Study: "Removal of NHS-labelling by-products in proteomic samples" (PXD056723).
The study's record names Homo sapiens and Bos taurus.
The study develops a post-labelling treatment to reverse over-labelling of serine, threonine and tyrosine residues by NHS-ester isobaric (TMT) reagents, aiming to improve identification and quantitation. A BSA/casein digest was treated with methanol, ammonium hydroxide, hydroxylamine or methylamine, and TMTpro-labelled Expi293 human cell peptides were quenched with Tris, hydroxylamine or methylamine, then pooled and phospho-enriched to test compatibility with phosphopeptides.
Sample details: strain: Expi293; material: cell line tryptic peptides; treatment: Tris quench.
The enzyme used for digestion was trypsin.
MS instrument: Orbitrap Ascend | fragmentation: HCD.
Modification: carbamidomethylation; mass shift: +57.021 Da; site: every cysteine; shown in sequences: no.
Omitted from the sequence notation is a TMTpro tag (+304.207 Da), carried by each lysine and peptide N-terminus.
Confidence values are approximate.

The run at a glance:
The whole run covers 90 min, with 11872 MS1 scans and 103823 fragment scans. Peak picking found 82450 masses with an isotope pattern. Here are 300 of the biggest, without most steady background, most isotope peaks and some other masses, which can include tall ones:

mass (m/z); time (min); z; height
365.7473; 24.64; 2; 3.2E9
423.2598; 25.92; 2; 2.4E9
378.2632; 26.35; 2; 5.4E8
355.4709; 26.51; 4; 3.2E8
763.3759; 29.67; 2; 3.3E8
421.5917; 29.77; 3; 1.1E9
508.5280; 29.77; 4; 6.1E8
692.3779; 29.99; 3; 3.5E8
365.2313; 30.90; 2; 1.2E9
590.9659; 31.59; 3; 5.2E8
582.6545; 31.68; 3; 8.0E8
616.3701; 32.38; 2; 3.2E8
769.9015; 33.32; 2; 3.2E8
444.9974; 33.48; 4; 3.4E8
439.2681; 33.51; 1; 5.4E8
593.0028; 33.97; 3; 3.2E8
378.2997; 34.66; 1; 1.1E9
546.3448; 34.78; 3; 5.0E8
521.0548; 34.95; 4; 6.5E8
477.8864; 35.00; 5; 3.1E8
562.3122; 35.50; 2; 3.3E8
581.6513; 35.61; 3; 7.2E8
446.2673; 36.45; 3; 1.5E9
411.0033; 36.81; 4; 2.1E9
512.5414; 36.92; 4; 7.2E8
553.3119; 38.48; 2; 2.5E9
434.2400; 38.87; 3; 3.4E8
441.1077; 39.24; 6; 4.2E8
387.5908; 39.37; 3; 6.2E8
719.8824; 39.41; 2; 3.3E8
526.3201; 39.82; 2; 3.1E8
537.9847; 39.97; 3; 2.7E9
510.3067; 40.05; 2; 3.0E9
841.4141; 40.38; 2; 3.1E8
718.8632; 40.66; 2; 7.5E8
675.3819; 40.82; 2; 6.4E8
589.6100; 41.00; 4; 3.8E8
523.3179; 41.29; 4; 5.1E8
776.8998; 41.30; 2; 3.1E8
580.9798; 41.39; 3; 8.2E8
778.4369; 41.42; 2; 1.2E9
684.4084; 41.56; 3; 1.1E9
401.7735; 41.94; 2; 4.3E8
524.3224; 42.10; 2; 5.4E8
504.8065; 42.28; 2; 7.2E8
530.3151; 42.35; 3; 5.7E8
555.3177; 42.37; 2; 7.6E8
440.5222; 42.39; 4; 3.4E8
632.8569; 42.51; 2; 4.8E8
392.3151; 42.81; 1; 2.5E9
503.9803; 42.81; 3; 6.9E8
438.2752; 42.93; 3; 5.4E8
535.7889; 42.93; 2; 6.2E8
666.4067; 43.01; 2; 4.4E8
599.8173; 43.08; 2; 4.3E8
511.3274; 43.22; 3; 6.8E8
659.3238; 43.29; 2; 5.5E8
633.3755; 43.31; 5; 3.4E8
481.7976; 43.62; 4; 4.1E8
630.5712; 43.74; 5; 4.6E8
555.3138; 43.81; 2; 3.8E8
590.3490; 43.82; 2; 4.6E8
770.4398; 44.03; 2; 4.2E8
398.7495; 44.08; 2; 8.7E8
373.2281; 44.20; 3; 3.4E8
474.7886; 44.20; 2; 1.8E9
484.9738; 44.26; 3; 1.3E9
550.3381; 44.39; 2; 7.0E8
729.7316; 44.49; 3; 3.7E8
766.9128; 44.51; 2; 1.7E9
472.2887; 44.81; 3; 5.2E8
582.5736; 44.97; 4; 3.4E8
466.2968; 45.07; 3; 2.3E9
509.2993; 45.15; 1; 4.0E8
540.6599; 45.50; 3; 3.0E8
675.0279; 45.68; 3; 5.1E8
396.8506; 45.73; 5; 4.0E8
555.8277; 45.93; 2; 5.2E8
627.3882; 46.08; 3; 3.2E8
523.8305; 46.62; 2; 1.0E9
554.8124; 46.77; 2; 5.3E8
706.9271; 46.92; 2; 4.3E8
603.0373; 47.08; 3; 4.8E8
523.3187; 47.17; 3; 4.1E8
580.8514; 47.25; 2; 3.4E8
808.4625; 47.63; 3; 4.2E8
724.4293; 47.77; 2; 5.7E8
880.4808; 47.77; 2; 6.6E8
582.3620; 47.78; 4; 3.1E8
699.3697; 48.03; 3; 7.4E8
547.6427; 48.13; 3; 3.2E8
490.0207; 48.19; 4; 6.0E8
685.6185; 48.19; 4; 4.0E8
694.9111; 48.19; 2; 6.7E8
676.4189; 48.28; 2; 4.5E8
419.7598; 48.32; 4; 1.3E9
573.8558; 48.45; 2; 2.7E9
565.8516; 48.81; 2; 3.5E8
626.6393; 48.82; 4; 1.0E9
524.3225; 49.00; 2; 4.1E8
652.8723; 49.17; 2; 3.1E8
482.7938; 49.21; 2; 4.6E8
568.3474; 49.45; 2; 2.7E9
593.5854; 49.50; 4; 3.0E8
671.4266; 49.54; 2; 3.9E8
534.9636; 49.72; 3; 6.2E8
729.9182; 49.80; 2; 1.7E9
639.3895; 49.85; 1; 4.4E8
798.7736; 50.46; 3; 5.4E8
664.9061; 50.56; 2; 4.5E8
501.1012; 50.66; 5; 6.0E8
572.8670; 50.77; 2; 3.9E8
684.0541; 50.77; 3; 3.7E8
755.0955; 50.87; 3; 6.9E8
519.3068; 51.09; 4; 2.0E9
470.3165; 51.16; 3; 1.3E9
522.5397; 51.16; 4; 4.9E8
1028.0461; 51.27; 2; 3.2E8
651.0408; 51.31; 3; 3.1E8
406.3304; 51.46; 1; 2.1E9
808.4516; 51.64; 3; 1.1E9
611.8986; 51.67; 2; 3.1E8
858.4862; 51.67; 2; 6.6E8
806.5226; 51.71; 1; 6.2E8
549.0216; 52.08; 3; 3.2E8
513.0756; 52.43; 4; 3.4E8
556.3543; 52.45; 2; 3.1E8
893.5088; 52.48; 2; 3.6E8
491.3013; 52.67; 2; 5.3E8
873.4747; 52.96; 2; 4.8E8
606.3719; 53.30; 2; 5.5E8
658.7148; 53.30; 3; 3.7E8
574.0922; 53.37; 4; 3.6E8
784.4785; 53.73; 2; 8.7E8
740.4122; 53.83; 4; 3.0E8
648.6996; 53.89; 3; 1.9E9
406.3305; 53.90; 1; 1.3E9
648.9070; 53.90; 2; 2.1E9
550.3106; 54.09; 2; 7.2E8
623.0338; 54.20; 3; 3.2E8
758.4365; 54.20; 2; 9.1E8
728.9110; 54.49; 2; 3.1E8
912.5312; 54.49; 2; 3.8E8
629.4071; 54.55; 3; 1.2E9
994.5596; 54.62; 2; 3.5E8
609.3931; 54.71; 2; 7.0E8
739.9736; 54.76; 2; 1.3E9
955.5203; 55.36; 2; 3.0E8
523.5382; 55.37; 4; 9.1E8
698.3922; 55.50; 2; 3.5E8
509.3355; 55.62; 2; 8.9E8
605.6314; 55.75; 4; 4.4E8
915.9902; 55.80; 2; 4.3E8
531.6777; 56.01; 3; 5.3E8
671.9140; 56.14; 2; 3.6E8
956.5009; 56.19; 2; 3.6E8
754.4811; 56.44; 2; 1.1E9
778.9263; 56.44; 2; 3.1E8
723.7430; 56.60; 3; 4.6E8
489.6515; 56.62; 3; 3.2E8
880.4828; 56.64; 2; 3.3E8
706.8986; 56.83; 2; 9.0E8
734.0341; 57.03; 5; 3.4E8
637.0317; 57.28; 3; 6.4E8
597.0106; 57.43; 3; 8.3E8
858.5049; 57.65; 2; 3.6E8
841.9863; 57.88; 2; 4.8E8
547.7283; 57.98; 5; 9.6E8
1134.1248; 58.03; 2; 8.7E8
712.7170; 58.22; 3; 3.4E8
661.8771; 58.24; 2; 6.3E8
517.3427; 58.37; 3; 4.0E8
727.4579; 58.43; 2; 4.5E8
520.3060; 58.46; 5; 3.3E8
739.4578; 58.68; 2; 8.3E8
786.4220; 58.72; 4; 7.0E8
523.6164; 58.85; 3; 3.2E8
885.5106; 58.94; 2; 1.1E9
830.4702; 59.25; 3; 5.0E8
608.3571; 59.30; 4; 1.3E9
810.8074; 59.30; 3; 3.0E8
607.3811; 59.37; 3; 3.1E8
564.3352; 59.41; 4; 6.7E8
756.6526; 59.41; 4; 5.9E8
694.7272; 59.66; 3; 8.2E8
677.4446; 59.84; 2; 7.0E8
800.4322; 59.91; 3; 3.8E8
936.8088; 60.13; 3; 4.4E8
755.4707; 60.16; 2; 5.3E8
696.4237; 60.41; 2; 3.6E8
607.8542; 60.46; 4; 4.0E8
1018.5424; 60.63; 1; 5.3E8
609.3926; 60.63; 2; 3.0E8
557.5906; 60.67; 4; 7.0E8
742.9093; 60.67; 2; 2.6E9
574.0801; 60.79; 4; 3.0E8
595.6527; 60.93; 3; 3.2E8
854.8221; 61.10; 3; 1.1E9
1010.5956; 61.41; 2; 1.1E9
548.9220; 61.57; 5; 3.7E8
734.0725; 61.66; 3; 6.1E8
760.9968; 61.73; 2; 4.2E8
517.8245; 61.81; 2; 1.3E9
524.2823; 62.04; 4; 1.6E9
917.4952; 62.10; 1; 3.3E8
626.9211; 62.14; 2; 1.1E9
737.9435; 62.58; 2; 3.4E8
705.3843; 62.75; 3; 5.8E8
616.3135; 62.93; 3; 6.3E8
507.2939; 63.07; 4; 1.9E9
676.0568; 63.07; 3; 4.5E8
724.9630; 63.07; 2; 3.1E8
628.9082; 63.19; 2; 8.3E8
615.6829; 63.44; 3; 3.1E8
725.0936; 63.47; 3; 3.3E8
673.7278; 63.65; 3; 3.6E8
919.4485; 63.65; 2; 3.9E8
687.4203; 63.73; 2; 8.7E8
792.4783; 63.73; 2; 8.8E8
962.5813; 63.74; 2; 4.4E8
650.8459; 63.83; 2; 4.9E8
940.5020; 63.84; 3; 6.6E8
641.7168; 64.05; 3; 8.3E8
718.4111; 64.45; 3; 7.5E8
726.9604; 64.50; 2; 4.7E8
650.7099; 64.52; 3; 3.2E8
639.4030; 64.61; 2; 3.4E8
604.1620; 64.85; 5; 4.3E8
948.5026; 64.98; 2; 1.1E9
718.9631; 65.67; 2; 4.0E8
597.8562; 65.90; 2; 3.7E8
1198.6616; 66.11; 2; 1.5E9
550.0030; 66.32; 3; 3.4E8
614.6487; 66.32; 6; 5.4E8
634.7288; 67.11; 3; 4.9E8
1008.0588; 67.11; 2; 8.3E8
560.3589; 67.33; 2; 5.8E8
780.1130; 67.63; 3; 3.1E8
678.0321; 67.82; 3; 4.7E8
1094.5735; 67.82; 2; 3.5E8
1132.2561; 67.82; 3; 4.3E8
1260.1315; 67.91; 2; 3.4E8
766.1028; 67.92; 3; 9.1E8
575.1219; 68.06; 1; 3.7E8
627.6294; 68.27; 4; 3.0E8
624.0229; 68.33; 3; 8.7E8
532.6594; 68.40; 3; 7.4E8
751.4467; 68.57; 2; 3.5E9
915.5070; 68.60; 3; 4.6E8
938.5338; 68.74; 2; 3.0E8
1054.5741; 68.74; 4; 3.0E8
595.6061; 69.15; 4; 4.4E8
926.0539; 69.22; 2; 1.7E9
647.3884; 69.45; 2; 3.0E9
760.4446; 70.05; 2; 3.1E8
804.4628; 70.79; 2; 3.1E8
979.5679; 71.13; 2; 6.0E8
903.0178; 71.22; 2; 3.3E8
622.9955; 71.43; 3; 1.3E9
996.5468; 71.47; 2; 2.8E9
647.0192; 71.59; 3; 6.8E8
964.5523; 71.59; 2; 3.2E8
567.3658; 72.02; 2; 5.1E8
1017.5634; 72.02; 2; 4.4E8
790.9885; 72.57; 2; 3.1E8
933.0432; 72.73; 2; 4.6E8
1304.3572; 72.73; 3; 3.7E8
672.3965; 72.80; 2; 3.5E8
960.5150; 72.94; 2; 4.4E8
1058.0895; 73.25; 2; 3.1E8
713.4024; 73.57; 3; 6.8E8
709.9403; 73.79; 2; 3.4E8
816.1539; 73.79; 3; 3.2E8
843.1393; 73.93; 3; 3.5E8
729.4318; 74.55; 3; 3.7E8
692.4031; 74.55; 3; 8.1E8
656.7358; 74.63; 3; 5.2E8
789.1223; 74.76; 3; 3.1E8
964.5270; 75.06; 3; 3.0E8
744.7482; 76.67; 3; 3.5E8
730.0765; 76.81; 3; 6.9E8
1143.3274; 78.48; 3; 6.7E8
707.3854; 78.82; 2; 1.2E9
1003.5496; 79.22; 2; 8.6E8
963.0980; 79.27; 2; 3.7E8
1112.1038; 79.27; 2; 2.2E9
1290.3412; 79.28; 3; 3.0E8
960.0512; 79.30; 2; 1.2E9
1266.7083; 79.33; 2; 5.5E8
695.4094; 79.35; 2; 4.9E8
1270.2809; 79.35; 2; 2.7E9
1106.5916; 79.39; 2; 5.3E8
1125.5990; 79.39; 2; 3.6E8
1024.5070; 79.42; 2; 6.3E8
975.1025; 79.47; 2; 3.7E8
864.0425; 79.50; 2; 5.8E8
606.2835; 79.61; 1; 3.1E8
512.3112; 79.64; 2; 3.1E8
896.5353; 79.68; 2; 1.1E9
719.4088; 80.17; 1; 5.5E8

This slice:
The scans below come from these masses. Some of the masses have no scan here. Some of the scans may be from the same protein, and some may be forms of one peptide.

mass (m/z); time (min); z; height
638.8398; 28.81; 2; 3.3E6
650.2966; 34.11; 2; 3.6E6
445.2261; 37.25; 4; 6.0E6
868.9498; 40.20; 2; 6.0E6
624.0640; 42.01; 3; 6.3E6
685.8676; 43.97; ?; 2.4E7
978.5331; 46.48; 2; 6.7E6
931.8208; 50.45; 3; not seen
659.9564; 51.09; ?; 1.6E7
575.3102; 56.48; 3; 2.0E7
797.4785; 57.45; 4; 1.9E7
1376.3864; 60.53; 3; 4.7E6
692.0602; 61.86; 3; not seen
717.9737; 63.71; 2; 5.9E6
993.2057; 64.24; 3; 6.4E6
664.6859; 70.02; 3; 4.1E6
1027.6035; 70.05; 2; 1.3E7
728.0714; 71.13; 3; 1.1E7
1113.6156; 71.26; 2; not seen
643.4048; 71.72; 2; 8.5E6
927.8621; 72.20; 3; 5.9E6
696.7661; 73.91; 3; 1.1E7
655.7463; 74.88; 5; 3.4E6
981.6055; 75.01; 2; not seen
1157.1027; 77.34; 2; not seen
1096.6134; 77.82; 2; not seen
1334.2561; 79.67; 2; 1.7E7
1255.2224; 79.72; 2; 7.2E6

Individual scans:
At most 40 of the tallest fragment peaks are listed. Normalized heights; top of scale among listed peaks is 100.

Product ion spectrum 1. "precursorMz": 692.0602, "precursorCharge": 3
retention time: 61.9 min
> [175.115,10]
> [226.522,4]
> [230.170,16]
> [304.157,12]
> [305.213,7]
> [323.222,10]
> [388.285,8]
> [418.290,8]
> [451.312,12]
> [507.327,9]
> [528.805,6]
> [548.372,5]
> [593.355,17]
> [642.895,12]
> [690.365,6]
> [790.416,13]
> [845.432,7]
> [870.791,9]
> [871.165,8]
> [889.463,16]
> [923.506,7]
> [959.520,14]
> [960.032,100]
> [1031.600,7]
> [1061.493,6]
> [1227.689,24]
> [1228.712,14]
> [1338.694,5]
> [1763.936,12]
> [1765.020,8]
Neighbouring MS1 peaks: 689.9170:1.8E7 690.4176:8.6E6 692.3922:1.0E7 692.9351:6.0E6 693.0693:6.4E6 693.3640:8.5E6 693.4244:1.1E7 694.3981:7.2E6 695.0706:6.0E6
Peak annotations:
| m/z | ion |
|---|---|
| 175.115 | y1 +R |
| 304.157 | y2 +E |
| 790.416 | y6 |
| 889.463 | y7 +V |
| 1061.493 | y9 +GD |
| 507.327 | b3^2+ +KLY |
| 593.355 | b5^2+ +GD |
| 642.895 | b6^2+ +V |
| 305.213 | intact tag |
Shortlist:
- KLYGDVPFIEER (highly likely, 90%)
Protein: CTP synthase 2 (CTPS2, Q9NRF8)

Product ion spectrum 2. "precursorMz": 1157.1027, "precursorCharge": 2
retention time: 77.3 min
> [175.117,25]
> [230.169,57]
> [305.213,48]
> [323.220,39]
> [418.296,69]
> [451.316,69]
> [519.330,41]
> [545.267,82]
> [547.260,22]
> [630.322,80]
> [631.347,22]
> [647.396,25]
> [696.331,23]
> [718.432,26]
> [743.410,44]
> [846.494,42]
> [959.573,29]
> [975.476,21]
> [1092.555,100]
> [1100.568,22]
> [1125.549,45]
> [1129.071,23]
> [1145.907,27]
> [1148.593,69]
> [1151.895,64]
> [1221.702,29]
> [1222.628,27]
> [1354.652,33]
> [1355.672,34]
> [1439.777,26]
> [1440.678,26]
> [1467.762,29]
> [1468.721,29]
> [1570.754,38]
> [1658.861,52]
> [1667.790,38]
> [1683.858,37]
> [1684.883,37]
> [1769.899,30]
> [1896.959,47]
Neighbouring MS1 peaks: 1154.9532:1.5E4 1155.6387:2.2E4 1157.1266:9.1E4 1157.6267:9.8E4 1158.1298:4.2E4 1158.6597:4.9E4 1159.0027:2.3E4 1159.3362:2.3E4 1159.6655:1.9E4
Peak annotations:
| m/z | ion |
|---|---|
| 175.117 | y1 +R |
| 630.322 | y5 |
| 743.410 | y6 +I |
| 1092.555 | y9 +YGE |
| 1354.652 | y11 +FD |
| 418.296 | b1 +L |
| 647.396 | b3 +TQ |
| 718.432 | b4 +A |
| 846.494 | b5 +Q |
| 959.573 | b6 +I |
| 1683.858 | b12 |
| 1148.593 | p-NH3^2+ |
| 305.213 | intact tag |
Shortlist:
- LTQAQIFDYGEIPNFPR (almost certain, 99%)
Protein: Purine nucleoside phosphorylase (PNP, P00491)

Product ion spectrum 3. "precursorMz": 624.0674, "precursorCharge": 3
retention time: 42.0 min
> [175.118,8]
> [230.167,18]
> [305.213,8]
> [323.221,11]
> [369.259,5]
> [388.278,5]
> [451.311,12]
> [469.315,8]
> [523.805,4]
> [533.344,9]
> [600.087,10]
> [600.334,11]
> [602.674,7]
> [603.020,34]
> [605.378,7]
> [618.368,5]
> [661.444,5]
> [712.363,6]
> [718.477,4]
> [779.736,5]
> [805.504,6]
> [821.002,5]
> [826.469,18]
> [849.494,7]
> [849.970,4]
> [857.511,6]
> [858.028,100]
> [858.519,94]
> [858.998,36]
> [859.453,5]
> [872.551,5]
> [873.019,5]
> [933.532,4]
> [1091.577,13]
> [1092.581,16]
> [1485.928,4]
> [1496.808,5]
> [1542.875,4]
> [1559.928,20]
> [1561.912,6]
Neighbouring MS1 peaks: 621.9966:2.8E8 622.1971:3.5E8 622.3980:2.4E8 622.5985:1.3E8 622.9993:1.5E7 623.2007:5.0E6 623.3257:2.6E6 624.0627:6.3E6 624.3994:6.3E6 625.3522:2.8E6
Peak annotations:
| m/z | ion |
|---|---|
| 451.311 | y1 +K |
| 661.444 | y3 +PL |
| 718.477 | y4 +G |
| 805.504 | y5 +S |
| 369.259 | b1^2+ +K |
| 469.315 | b3^2+ +SI |
| 533.344 | b4^2+ +Q |
| 605.378 | b6^2+ +SG |
| 305.213 | intact tag |
Shortlist:
- KSIQSGPLK (highly likely, 90%)
Protein: MICOS complex subunit MIC60 (IMMT, Q16891)

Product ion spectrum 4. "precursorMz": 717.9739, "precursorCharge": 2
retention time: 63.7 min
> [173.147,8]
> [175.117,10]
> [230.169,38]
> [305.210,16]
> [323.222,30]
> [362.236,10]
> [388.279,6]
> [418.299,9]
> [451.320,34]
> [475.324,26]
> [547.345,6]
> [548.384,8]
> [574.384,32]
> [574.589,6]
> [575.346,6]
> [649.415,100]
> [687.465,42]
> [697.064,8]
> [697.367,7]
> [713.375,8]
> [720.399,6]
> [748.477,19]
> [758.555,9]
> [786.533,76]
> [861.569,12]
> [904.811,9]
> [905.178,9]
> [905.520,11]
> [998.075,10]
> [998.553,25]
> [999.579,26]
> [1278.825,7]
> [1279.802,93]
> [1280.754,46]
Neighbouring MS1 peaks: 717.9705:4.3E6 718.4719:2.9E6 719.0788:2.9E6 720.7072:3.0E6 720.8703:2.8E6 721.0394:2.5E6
Peak annotations:
| m/z | ion |
|---|---|
| 451.320 | y1 +K |
| 649.415 | y3 +PT |
| 748.477 | y4 +V |
| 861.569 | y5 +L |
| 362.236 | b1 +G |
| 475.324 | b2 +L |
| 574.384 | b3 +V |
| 687.465 | b4 +L |
| 786.533 | b5 +V |
| 305.210 | intact tag |
Shortlist:
- GLVLVPTK (almost certain, 99%)
Protein: Probable ATP-dependent RNA helicase DDX56 (DDX56, Q9NY93)

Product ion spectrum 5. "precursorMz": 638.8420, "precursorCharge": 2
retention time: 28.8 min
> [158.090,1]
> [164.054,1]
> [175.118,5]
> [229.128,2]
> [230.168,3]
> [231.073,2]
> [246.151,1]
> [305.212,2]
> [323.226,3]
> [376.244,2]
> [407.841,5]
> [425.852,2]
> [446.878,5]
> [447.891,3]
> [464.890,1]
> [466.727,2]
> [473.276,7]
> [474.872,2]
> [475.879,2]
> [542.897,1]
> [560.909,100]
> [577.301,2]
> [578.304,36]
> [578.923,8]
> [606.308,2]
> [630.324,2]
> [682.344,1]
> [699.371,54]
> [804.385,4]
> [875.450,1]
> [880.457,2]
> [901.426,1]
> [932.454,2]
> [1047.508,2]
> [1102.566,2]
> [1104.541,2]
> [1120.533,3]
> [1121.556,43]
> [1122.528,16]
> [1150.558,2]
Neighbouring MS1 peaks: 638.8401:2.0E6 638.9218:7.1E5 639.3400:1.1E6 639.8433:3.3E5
Peak annotations:
| m/z | ion |
|---|---|
| 175.118 | y1 +R |
| 246.151 | y2 +A |
| 473.276 | y5 +AGV |
| 699.371 | y7 +PE |
| 901.426 | y9 +SD |
| 376.244 | b1 +A |
| 578.304 | b3 +SD |
| 804.385 | b5 +PE |
| 875.450 | b6 +A |
| 932.454 | b7 +G |
| 1102.566 | b9 +VA |
| 158.090 | y1-NH3 |
| 229.128 | y2-NH3 |
| 682.344 | y7-NH3 |
| 630.324 | p-NH3^2+ |
| 305.212 | intact tag |
Shortlist:
- ASDPEAGVAR (almost certain, 99%)
Protein: Probable ATP-dependent RNA helicase DDX56 (DDX56, Q9NY93)

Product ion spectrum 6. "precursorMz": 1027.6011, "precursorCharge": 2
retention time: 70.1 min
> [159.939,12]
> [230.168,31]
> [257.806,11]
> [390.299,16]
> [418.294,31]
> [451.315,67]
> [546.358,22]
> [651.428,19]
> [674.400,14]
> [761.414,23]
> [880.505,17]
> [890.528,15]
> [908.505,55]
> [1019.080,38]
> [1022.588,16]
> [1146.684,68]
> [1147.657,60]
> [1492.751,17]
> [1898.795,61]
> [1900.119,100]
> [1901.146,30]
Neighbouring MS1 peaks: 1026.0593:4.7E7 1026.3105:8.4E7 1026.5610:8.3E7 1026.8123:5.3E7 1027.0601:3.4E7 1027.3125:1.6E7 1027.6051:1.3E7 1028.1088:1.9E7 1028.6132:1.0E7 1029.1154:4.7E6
Peak annotations:
| m/z | ion |
|---|---|
| 451.315 | y1 +K |
| 651.428 | y3 +TV |
| 1146.684 | y8 |
| 418.294 | b1 +L |
| 908.505 | b5 |
| 390.299 | a1 |
| 880.505 | a5 |
| 1019.080 | p-NH3^2+ |
Shortlist:
- LQQSFPGIEVTVK (highly likely, 90%)
Protein: Ribonuclease H2 subunit A (RNASEH2A, O75792)

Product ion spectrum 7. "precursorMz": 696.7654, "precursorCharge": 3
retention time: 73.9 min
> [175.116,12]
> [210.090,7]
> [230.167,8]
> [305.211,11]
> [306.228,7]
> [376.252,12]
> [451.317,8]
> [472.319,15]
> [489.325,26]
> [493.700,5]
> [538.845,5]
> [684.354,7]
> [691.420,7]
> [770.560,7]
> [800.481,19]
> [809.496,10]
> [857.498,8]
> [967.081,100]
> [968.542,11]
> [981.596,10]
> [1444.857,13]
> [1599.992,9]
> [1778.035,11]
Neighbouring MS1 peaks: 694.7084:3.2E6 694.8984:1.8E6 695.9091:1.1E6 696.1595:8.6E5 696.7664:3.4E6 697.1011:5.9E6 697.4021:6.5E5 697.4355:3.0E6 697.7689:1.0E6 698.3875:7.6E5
Peak annotations:
| m/z | ion |
|---|---|
| 175.116 | y1 +R |
| 472.319 | y4 +LLA |
| 538.845 | y7^2+ +GKD |
| 1599.992 | y12 |
| 800.481 | y12^2+ |
| 376.252 | b1 +A |
| 489.325 | b2 +I |
| 305.211 | intact tag |
Shortlist:
- AIPLALEGKDLLAR (highly likely, 90%)
Protein: Probable ATP-dependent RNA helicase DDX56 (DDX56, Q9NY93)

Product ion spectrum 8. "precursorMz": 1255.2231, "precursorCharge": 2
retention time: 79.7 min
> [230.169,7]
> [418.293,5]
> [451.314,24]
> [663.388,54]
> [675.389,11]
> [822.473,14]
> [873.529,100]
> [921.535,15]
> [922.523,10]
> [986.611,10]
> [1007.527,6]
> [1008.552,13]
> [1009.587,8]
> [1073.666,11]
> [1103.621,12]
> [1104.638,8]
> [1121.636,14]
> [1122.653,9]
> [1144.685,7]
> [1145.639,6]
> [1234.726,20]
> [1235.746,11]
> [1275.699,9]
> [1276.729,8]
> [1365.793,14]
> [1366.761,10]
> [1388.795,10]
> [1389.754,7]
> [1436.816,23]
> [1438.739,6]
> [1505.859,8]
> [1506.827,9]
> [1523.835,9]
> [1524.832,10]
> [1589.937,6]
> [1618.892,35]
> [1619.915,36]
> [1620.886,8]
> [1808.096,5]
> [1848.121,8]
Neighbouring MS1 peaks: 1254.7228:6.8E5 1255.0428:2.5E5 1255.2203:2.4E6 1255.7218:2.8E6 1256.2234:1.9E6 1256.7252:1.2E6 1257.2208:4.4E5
Peak annotations:
| m/z | ion |
|---|---|
| 451.314 | y1 +K |
| 663.388 | y3 +PD |
| 873.529 | y5 +PL |
| 986.611 | y6 +I |
| 1073.666 | y7 +S |
| 1144.685 | y8 +A |
| 1275.699 | y9 +M |
| 1388.795 | y10 +L |
| 418.293 | b1 +L |
| 675.389 | b3 +EQ |
| 822.473 | b4 +F |
| 921.535 | b5 +V |
| 1008.552 | b6 +S |
| 1121.636 | b7 +I |
| 1234.726 | b8 +L |
| 1365.793 | b9 +M |
| 1436.816 | b10 +A |
| 1523.835 | b11 +S |
| 1103.621 | b7-H2O |
| 1104.638 | b7-NH3 |
| 1505.859 | b11-H2O |
| 1506.827 | b11-NH3 |
| 1618.892 | b12-H2O |
| 1619.915 | b12-NH3 |
| 1524.832 | b11 M+1 |
Shortlist:
- LEQFVSILMASIPLPDK (almost certain, 99%)
Protein: Purine nucleoside phosphorylase (PNP, P00491)

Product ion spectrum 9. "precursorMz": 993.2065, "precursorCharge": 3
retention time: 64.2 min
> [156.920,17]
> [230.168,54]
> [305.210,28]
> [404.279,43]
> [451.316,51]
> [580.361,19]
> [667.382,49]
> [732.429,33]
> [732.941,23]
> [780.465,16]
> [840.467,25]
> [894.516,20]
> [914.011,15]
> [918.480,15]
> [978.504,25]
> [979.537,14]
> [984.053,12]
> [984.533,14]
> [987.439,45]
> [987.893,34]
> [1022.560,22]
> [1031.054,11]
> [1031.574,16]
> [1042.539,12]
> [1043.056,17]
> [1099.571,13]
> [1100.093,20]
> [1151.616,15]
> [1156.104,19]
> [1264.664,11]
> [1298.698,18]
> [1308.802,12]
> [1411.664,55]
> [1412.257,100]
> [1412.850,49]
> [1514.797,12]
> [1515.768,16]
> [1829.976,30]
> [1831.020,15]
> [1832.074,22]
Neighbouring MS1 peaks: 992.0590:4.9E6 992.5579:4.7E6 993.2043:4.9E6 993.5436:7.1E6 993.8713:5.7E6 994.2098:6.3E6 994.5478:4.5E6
Peak annotations:
| m/z | ion |
|---|---|
| 451.316 | y1 +K |
| 580.361 | y2 +E |
| 667.382 | y3 +S |
| 780.465 | y4 +L |
| 894.516 | y5 +N |
| 1022.560 | y6 +Q |
| 1151.616 | y7 +E |
| 1298.698 | y8 +F |
| 404.279 | b1 +V |
| 918.480 | b5 |
| 1031.574 | b6 +L |
| 732.429 | b7^2+ +K |
| 840.467 | b9^2+ +SE |
| 914.011 | b10^2+ +F |
| 978.504 | b11^2+ +E |
| 1042.539 | b12^2+ +Q |
| 1099.571 | b13^2+ +N |
| 1156.104 | b14^2+ +L |
| 305.210 | intact tag |
Shortlist:
- VQEQELKSEFEQNLSEK (almost certain, 99%)
Protein: MICOS complex subunit MIC60 (IMMT, Q16891)

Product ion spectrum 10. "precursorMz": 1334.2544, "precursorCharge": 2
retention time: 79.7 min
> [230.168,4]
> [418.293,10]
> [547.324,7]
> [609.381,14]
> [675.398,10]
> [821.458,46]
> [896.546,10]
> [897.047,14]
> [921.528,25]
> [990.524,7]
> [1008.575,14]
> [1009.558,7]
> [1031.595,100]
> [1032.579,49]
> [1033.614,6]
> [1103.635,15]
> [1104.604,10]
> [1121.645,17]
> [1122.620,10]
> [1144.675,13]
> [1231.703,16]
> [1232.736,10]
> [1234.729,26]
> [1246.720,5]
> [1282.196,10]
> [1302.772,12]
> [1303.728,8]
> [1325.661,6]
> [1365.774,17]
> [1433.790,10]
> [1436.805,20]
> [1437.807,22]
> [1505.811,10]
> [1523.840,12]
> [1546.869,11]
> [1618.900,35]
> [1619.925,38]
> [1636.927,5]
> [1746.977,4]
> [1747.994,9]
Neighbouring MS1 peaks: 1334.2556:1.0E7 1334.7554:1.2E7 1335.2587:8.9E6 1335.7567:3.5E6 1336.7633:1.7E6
Compared with scan 8, this peptide measures about 158.06 Da heavier. Shared peaks include scan 8's b1, b3, b5, b7, b8, b9, b10 and b11. Shifted by that mass: that scan's y1 to 609.381 (y3 here), y3 to 821.458 (y5 here), y5 to 1031.595 (y7 here), y6 to 1144.675 (y8 here), y7 to 1231.703 (y9 here).
Peak annotations:
| m/z | ion |
|---|---|
| 609.381 | y3 +KAS |
| 821.458 | y5 +PD |
| 1031.595 | y7 +PL |
| 1144.675 | y8 +I |
| 1231.703 | y9 +S |
| 1302.772 | y10 +A |
| 1433.790 | y11 +M |
| 1546.869 | y12 +L |
| 1746.977 | y14 +SI |
| 418.293 | b1 +L |
| 675.398 | b3 +EQ |
| 921.528 | b5 +FV |
| 1008.575 | b6 +S |
| 1121.645 | b7 +I |
| 1234.729 | b8 +L |
| 1365.774 | b9 +M |
| 1436.805 | b10 +A |
| 1523.840 | b11 +S |
| 1636.927 | b12 +I |
| 1103.635 | b7-H2O |
| 1104.604 | b7-NH3 |
| 1505.811 | b11-H2O |
| 1618.900 | b12-H2O |
| 1619.925 | b12-NH3 |
| 1437.807 | b10 M+1 |
Shortlist:
- LEQFVSILMASIPLPDKAS (almost certain, 99%)
Protein: Purine nucleoside phosphorylase (PNP, P00491)

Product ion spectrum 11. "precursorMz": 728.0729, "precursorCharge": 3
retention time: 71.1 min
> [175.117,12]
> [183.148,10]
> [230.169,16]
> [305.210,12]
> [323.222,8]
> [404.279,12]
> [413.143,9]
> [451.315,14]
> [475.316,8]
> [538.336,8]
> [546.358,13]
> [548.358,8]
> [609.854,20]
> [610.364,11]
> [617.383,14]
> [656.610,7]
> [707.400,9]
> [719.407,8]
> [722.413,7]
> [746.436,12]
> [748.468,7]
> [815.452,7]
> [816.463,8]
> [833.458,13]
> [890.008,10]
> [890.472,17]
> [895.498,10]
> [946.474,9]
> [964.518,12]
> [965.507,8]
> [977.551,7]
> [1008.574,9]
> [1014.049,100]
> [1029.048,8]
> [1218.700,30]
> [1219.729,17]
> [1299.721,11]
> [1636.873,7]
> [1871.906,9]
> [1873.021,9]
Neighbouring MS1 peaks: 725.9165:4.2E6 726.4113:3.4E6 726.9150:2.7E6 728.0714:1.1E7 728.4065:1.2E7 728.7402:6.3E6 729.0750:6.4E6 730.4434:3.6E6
Peak annotations: no assignments
Shortlist: no peptide assigned

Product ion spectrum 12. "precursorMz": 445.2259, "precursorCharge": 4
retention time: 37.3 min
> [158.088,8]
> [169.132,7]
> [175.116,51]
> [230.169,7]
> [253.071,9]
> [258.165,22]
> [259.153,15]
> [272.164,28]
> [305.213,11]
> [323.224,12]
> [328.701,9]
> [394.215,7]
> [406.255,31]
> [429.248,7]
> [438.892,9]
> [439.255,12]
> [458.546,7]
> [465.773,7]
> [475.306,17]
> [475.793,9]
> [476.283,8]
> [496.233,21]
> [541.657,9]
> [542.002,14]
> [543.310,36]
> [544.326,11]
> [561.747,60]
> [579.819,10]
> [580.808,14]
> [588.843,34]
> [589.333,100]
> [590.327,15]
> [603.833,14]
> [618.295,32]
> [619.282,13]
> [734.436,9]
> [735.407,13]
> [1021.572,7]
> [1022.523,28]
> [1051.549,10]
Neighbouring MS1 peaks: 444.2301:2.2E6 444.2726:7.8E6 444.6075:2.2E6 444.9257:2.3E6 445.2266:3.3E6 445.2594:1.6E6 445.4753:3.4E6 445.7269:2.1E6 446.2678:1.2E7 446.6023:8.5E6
Peak annotations:
| m/z | ion |
|---|---|
| 175.116 | y1 +R |
| 259.153 | y3^2+ +WR |
| 496.233 | y7^2+ |
| 561.747 | y8^2+ +M |
| 618.295 | y9^2+ +L |
| 406.255 | b1 +T |
| 543.310 | b2 +H |
| 272.164 | b2^2+ |
| 328.701 | b3^2+ +L |
| 158.088 | y1-NH3 |
| 305.213 | intact tag |
Shortlist:
- THLMSEEEWRR (almost certain, 99%)
Protein: Cyclin-dependent kinases regulatory subunit 2 (CKS2, P33552)

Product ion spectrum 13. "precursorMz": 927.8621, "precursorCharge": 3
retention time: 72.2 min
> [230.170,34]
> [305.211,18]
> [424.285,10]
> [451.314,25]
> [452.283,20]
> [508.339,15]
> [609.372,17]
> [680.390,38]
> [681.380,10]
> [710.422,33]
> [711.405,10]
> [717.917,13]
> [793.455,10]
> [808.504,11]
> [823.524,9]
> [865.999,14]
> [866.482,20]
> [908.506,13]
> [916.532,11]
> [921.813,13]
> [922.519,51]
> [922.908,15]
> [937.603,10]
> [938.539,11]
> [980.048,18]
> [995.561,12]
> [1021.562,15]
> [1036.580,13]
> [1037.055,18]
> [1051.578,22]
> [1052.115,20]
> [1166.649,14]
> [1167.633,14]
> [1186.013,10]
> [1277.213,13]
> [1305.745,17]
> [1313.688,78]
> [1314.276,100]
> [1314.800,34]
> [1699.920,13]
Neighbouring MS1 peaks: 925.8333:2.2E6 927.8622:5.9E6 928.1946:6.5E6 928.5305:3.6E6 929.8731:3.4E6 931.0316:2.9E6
Peak annotations:
| m/z | ion |
|---|---|
| 451.314 | y1 +K |
| 508.339 | y2 +G |
| 823.524 | y5 +ITT |
| 1166.649 | y8 +DNN |
| 452.283 | b1 +F |
| 680.390 | b3 +LD |
| 808.504 | b8^2+ |
| 865.999 | b9^2+ +D |
| 980.048 | b11^2+ +NN |
| 1036.580 | b12^2+ +I |
| 424.285 | a1 |
| 305.211 | intact tag |
Shortlist:
- FLDINLYKDNNITTGK (almost certain, 99%)
Protein: CTP synthase 2 (CTPS2, Q9NRF8)

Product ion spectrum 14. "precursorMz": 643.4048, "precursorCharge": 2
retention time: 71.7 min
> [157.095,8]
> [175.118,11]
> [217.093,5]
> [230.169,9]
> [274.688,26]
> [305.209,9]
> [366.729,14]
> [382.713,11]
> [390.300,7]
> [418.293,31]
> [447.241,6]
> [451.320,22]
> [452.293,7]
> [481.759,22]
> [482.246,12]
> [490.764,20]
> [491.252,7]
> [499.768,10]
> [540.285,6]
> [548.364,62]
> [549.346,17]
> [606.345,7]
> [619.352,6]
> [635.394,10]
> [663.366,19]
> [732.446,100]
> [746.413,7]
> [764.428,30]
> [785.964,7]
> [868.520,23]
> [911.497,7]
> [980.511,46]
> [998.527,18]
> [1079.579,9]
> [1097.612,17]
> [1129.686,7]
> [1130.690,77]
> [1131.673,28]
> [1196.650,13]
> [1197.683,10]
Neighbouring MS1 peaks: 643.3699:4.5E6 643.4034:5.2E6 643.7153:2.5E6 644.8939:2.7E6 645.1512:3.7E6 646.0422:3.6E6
Peak annotations: no assignments
Shortlist: no peptide assigned

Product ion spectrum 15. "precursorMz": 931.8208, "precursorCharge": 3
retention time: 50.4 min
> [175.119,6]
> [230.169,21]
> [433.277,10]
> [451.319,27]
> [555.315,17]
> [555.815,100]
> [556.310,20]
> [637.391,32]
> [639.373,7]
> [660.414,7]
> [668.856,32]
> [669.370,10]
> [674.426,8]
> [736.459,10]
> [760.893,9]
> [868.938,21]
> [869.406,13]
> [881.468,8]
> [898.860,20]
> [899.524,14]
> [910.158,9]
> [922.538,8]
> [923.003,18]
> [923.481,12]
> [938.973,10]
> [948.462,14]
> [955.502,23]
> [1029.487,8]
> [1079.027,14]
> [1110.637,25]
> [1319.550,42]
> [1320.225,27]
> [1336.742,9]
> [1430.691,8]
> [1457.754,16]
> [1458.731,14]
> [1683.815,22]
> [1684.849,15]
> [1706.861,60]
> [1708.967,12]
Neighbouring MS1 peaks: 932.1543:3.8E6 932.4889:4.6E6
Peak annotations:
| m/z | ion |
|---|---|
| 451.319 | y1 +K |
| 637.391 | y2 +W |
| 736.459 | y3 +V |
| 899.524 | y4 +Y |
| 1457.754 | y10 |
| 1683.815 | y12 +PE |
| 1110.637 | b4 |
| 555.815 | b4^2+ |
| 1336.742 | b6 +PE |
| 668.856 | b6^2+ |
| 760.893 | b8^2+ +PS |
| 868.938 | b10^2+ +TD |
| 1029.487 | b13^2+ +GTY |
| 1079.027 | b14^2+ +V |
| 938.973 | b12-H2O^2+ |
Shortlist:
- EKEDPEPSTDGTYVWK (almost certain, 99%)
Protein: Prenylcysteine oxidase 1 (PCYOX1, Q9UHG3)

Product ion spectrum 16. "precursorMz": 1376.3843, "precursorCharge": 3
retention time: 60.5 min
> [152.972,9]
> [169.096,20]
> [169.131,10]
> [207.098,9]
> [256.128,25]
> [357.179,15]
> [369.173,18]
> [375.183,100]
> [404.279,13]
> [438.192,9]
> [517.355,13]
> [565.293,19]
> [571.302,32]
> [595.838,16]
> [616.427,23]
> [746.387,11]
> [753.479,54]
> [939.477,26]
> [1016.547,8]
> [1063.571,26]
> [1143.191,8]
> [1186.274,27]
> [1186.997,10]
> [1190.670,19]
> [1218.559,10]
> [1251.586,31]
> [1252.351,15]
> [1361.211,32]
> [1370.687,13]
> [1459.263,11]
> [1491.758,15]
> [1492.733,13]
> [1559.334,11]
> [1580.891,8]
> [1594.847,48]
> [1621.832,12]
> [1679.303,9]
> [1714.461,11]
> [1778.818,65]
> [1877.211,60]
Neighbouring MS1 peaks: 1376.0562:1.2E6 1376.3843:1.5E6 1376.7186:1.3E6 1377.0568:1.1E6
Peak annotations:
| m/z | ion |
|---|---|
| 207.098 | y2 +ST |
| 375.183 | y4 +PA |
| 571.302 | y6 +PV |
| 939.477 | y10 |
| 404.279 | b1 +V |
| 517.355 | b2 +L |
| 616.427 | b3 +V |
| 753.479 | b4 +H |
| 1190.670 | b8 |
| 595.838 | b8^2+ |
| 1491.758 | b11 +GED |
| 746.387 | b11^2+ |
| 1361.211 | b19^2+ |
| 1459.263 | b21^2+ +PV |
| 1559.334 | b23^2+ +EA |
| 1594.847 | b24^2+ +A |
| 357.179 | y4-H2O |
| 1679.303 | y30-NH3^2+ |
| 1370.687 | p-NH3^3+ |
| 169.096 | internal-AP |
| 256.128 | internal-PAS |
| 369.173 | internal-EAAP |
| 438.192 | internal-PPQD |
| 565.293 | internal-PVEAAP |
Shortlist:
- VLVHPPQDGEDEPTLVQ[Deamidated]KEPVEAAPAAEPVPAST (more likely than not, 75%)
Protein: ATP-dependent Clp protease proteolytic subunit, mitochondrial (CLPP, Q16740), if the peptide is right

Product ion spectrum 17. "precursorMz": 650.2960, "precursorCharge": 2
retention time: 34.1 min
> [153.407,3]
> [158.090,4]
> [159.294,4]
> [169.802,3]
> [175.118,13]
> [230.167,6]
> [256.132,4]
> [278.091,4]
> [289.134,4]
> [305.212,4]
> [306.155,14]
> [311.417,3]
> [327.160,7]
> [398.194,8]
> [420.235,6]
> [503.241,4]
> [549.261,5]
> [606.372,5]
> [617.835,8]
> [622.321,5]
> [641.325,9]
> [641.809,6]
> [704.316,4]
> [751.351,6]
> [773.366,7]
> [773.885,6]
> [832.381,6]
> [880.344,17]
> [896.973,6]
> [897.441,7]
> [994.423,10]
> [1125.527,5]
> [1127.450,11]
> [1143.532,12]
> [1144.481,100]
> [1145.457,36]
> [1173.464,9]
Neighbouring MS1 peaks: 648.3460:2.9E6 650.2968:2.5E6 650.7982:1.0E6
Peak annotations:
| m/z | ion |
|---|---|
| 175.118 | y1 +R |
| 306.155 | y2 +M |
| 420.235 | b1 +D |
| 751.351 | b4 +AME |
| 158.090 | y1-NH3 |
| 305.212 | intact tag |
Shortlist:
- DAMENEMR (highly likely, 90%)
Protein: MICOS complex subunit MIC60 (IMMT, Q16891)

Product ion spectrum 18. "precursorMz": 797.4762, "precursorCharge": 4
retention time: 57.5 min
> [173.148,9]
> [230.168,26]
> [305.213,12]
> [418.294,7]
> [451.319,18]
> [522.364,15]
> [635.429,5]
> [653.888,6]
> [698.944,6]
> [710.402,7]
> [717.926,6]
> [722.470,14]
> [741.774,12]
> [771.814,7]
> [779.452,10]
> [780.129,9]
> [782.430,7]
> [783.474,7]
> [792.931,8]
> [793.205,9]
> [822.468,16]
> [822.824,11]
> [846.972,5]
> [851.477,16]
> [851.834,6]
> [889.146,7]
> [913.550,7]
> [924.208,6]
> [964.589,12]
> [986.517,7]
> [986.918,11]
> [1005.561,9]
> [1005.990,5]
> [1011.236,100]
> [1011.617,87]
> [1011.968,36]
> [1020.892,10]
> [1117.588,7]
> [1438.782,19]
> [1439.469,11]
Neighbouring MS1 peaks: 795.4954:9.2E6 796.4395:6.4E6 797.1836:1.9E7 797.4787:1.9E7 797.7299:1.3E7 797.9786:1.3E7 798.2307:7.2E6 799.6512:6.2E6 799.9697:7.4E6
Peak annotations:
| m/z | ion |
|---|---|
| 451.319 | y1 +K |
| 522.364 | y2 +A |
| 635.429 | y3 +L |
| 722.470 | y4 +S |
| 964.589 | y6 +IE |
| 698.944 | y7^2+ +K |
| 771.814 | y12^3+ |
| 418.294 | b1 +L |
| 653.888 | b6^2+ |
| 717.926 | b7^2+ +Q |
| 741.774 | b11^3+ |
| 822.468 | b13^3+ +IE |
| 851.477 | b14^3+ +S |
| 305.213 | intact tag |
Shortlist:
- LAQQEKQEQVKIESLAK (almost certain, 99%)
Protein: MICOS complex subunit MIC60 (IMMT, Q16891)

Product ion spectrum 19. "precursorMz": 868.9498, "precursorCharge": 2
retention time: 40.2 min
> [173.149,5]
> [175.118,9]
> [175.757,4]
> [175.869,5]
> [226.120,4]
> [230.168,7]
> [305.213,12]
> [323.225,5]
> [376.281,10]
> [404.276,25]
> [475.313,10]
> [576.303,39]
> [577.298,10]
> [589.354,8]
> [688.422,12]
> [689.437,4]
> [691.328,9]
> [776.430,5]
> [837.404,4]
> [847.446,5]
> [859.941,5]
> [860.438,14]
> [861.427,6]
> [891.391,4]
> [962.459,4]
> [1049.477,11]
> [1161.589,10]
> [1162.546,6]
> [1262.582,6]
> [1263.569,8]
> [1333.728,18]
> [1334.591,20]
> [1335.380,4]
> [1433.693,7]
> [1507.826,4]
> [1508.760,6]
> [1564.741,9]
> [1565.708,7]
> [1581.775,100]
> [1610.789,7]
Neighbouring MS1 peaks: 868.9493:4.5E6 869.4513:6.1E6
Peak annotations:
| m/z | ion |
|---|---|
| 175.118 | y1 +R |
| 576.303 | y5 |
| 691.328 | y6 +D |
| 1049.477 | y10 |
| 1262.582 | y12 +NV |
| 404.276 | b1 +V |
| 475.313 | b2 +A |
| 589.354 | b3 +N |
| 688.422 | b4 +V |
| 1161.589 | b9 |
| 376.281 | a1 |
| 859.941 | p-H2O^2+ |
| 860.438 | p-NH3^2+ |
| 305.213 | intact tag |
Shortlist:
- VANVSAAEDSVSQR (almost certain, 99%)
Protein: Probable ATP-dependent RNA helicase DDX56 (DDX56, Q9NY93)

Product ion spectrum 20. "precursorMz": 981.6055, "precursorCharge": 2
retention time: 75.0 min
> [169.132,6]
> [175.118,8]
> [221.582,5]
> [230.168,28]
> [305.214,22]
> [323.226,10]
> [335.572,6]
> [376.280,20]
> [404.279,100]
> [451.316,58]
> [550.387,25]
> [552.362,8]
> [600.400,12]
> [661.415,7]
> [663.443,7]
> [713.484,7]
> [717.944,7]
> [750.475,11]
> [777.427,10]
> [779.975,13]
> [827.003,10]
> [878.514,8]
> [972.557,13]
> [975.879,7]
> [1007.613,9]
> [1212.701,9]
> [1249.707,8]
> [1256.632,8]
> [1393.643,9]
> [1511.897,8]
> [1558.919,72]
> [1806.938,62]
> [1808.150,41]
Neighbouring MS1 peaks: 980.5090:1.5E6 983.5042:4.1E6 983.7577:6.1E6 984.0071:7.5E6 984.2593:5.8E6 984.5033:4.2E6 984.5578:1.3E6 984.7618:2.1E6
Peak annotations:
| m/z | ion |
|---|---|
| 451.316 | y1 +K |
| 550.387 | y2 +V |
| 1007.613 | y6 |
| 1249.707 | y8 +LE |
| 1558.919 | y11 +PVL |
| 779.975 | y11^2+ |
| 404.279 | b1 +V |
| 600.400 | b3 +PV |
| 713.484 | b4 +L |
| 1212.701 | b8 |
| 1511.897 | b11 +SIV |
| 376.280 | a1 |
| 305.214 | intact tag |
Shortlist:
- VPVLLEEQSIVK (almost certain, 99%)
Protein: CTP synthase 2 (CTPS2, Q9NRF8)

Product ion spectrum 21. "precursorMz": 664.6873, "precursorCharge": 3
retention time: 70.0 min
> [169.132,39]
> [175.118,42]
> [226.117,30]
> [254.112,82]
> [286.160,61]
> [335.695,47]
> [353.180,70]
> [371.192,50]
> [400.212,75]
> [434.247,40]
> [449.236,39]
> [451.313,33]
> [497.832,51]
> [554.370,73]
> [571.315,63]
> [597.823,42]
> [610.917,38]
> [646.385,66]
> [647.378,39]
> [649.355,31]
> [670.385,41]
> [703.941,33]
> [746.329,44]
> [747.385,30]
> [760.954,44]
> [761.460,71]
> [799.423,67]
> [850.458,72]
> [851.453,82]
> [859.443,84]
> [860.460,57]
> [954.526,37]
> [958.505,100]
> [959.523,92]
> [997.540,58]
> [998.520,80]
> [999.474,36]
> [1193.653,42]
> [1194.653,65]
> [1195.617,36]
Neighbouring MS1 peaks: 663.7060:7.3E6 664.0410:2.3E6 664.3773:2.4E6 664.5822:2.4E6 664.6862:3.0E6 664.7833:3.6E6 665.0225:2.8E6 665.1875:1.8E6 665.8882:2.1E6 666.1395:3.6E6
Peak annotations:
| m/z | ion |
|---|---|
| 175.118 | y1 +R |
| 850.458 | y7 |
| 997.540 | y8 +F |
| 1193.653 | y10 +PV |
| 571.315 | b2 +EH |
| 286.160 | b2^2+ |
| 670.385 | b3 +V |
| 335.695 | b3^2+ |
| 799.423 | b4 +E |
| 400.212 | b4^2+ |
Shortlist:
- EHVEPVFGFPQFVR (highly likely, 90%)
Protein: Ribonuclease H2 subunit A (RNASEH2A, O75792)

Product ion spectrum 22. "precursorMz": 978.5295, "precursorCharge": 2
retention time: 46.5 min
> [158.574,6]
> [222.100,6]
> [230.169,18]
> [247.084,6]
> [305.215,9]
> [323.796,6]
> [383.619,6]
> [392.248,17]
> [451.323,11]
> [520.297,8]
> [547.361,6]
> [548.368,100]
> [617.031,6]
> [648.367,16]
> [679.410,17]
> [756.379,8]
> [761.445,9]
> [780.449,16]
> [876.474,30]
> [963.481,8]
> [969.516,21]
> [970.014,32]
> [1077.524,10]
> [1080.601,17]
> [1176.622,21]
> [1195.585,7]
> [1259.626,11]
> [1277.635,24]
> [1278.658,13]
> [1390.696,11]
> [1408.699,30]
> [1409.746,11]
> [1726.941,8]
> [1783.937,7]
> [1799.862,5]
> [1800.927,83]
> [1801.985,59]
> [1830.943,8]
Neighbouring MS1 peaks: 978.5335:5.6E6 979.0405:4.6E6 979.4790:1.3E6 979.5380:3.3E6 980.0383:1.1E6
Peak annotations:
| m/z | ion |
|---|---|
| 451.323 | y1 +K |
| 548.368 | y2 +P |
| 679.410 | y3 +M |
| 780.449 | y4 +T |
| 1080.601 | y7 +SNV |
| 392.248 | b1 +S |
| 520.297 | b2 +Q |
| 648.367 | b3 +Q |
| 761.445 | b4 +L |
| 876.474 | b5 +D |
| 1176.622 | b8 +SNV |
| 1408.699 | b10 +TM |
| 1390.696 | b10-H2O |
| 969.516 | p-H2O^2+ |
| 970.014 | p-NH3^2+ |
| 305.215 | intact tag |
Shortlist:
- SQQLDSNVTMPK (almost certain, 99%)
Protein: Gem-associated protein 2 (GEMIN2, O14893)

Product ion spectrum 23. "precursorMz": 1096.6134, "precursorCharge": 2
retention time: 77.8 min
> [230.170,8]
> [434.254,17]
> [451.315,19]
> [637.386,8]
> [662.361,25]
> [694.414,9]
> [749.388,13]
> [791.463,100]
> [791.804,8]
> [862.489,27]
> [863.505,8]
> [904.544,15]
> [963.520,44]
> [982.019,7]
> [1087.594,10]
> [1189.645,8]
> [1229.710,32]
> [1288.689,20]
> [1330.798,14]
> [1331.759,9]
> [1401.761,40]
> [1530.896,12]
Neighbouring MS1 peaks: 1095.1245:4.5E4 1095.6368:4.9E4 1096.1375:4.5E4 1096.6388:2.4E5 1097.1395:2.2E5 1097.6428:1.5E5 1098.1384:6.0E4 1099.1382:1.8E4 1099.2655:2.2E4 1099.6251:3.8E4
Peak annotations:
| m/z | ion |
|---|---|
| 451.315 | y1 +K |
| 637.386 | y2 +W |
| 694.414 | y3 +G |
| 791.463 | y4 +P |
| 904.544 | y5 +L |
| 1229.710 | y8 +PEV |
| 1530.896 | y11 +SIT |
| 434.254 | b1 +E |
| 662.361 | b3 +LD |
| 749.388 | b4 +S |
| 862.489 | b5 +I |
| 963.520 | b6 +T |
| 1288.689 | b9 +PEV |
| 1401.761 | b10 +L |
| 1087.594 | p-H2O^2+ |
Shortlist:
- ELDSITPEVLPGWK (almost certain, 99%)
Protein: MICOS complex subunit MIC60 (IMMT, Q16891)

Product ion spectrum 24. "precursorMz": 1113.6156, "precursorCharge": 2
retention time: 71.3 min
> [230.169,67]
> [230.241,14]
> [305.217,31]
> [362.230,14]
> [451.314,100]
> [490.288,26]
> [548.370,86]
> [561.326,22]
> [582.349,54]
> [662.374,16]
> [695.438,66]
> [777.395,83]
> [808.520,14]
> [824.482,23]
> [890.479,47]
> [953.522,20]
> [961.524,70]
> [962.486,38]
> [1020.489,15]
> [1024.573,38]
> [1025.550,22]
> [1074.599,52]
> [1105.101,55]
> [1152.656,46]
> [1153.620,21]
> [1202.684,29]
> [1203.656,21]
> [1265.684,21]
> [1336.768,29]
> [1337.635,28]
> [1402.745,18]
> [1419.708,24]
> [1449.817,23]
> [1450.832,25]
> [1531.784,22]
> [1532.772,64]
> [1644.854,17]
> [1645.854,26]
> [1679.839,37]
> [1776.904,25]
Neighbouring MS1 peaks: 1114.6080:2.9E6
Peak annotations:
| m/z | ion |
|---|---|
| 451.314 | y1 +K |
| 582.349 | y2 +M |
| 695.438 | y3 +I |
| 824.482 | y4 +E |
| 953.522 | y5 +E |
| 1024.573 | y6 +A |
| 1265.684 | y8 +IQ |
| 1336.768 | y9 +A |
| 1449.817 | y10 +I |
| 362.230 | b1 +G |
| 490.288 | b2 +Q |
| 561.326 | b3 +A |
| 662.374 | b4 +T |
| 777.395 | b5 +D |
| 890.479 | b6 +I |
| 961.524 | b7 +A |
| 1074.599 | b8 +I |
| 1202.684 | b9 +Q |
| 1402.745 | b11 +AE |
| 1531.784 | b12 +E |
| 1644.854 | b13 +I |
| 1105.101 | p-NH3^2+ |
| 1450.832 | y10 M+1 |
| 1645.854 | b13 M+1 |
Shortlist:
- GQATDIAIQAEEIMK (almost certain, 99%)
Protein: ATP-dependent Clp protease proteolytic subunit, mitochondrial (CLPP, Q16740)

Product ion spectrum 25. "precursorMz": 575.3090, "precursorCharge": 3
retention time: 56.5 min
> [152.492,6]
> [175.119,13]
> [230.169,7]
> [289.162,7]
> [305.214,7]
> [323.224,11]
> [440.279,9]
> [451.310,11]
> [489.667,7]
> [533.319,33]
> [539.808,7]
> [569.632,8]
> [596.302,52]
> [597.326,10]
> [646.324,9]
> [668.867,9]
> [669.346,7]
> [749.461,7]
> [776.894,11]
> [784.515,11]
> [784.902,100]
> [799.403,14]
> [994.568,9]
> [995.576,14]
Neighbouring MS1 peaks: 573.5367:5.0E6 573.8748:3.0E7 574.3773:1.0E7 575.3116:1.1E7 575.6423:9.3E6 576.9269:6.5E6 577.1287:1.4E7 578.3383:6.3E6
Peak annotations:
| m/z | ion |
|---|---|
| 175.119 | y1 +R |
| 289.162 | y3 +GG |
| 646.324 | y6 +EEV |
| 596.302 | y10^2+ |
| 533.319 | b2 +ID |
| 539.808 | b6^2+ |
| 668.867 | b8^2+ +EE |
| 569.632 | p-NH3^3+ |
| 305.214 | intact tag |
Shortlist:
- IDLFEREEVGGR (highly likely, 90%)
Protein: Prenylcysteine oxidase 1 (PCYOX1, Q9UHG3)

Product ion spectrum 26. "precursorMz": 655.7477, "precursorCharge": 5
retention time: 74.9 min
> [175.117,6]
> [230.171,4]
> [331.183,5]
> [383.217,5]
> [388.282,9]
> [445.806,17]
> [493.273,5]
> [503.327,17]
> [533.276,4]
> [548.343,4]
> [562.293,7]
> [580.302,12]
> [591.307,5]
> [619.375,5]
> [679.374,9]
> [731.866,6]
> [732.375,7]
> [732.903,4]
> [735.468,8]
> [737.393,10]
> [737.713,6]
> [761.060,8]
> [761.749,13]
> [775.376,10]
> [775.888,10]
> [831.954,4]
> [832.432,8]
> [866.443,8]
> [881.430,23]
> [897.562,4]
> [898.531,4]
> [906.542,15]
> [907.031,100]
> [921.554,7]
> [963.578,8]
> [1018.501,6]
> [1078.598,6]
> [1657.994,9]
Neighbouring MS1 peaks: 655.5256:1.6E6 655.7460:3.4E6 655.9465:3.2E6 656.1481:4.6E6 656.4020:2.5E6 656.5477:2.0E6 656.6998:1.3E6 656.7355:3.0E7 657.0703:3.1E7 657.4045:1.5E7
Peak annotations:
| m/z | ion |
|---|---|
| 175.117 | y1 +R |
| 383.217 | y3 +AH |
| 591.307 | y5 +AH |
| 731.866 | y13^2+ |
| 775.376 | y14^2+ +S |
| 737.393 | y17^3+ +DKL |
| 493.273 | b2 +GM |
| 580.302 | b3 +S |
| 679.374 | b4 +V |
| 881.430 | b6 +SD |
| 562.293 | b3-H2O |
Shortlist:
- GMSVSDLADKLSTDDLNSLIAHAHR (highly likely, 90%)
Protein: MICOS complex subunit MIC60 (IMMT, Q16891)

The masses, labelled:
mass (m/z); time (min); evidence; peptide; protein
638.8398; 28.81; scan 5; ASDPEAGVAR; DDX56
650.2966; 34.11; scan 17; DAMENEMR; IMMT
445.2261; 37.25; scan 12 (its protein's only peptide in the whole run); THLMSEEEWRR; CKS2 (rests on one peptide)
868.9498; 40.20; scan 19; VANVSAAEDSVSQR; DDX56
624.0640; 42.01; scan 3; KSIQSGPLK; IMMT
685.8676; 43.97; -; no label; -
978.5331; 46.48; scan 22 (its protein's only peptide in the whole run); SQQLDSNVTMPK; GEMIN2 (rests on one peptide)
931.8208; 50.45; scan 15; EKEDPEPSTDGTYVWK; PCYOX1
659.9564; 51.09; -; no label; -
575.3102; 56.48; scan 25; IDLFEREEVGGR; PCYOX1
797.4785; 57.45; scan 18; LAQQEKQEQVKIESLAK; IMMT
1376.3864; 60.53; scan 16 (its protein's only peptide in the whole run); VLVHPPQDGEDEPTLVQ[Deamidated]KEPVEAAPAAEPVPAST (uncertain); CLPP, if the peptide is right (rests on one peptide)
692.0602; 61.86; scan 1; KLYGDVPFIEER; CTPS2
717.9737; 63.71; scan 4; GLVLVPTK; DDX56
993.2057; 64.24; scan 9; VQEQELKSEFEQNLSEK; IMMT
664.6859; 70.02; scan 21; EHVEPVFGFPQFVR; RNASEH2A
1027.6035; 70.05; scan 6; LQQSFPGIEVTVK; RNASEH2A
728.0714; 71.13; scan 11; no label; -
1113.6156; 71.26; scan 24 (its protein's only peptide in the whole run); GQATDIAIQAEEIMK; CLPP (rests on one peptide)
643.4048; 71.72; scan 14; no label; -
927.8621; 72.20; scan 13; FLDINLYKDNNITTGK; CTPS2
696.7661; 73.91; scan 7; AIPLALEGKDLLAR; DDX56
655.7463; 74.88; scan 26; GMSVSDLADKLSTDDLNSLIAHAHR; IMMT
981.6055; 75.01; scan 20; VPVLLEEQSIVK; CTPS2
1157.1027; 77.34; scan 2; LTQAQIFDYGEIPNFPR; PNP
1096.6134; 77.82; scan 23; ELDSITPEVLPGWK; IMMT
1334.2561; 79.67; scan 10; LEQFVSILMASIPLPDKAS; PNP
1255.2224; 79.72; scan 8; LEQFVSILMASIPLPDK; PNP

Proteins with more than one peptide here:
- Scans 1, 13 and 20: 3 peptides of CTP synthase 2 (CTPS2, Q9NRF8). These scans cover residues 77-92, 253-264 and 466-477 of its 586 residues.
- Scans 2, 8 and 10: 3 peptides of Purine nucleoside phosphorylase (PNP, P00491). These scans cover residues 42-58 and 271-289 of its 289 residues.
- Scans 3, 9, 17, 18, 23 and 26: 6 peptides of MICOS complex subunit MIC60 (IMMT, Q16891). These scans cover residues 102-110, 206-222, 372-410, 473-480 and 500-516 of its 758 residues.
- Scans 4, 5, 7 and 19: 4 peptides of Probable ATP-dependent RNA helicase DDX56 (DDX56, Q9NY93). These scans cover residues 37-50, 85-92, 115-128 and 338-347 of its 547 residues.
- Scans 6 and 21: 2 peptides of Ribonuclease H2 subunit A (RNASEH2A, O75792). These scans cover residues 153-165 and 222-235 of its 299 residues.
- Scans 15 and 25: 2 peptides of Prenylcysteine oxidase 1 (PCYOX1, Q9UHG3). These scans cover residues 63-74 and 391-406 of its 505 residues.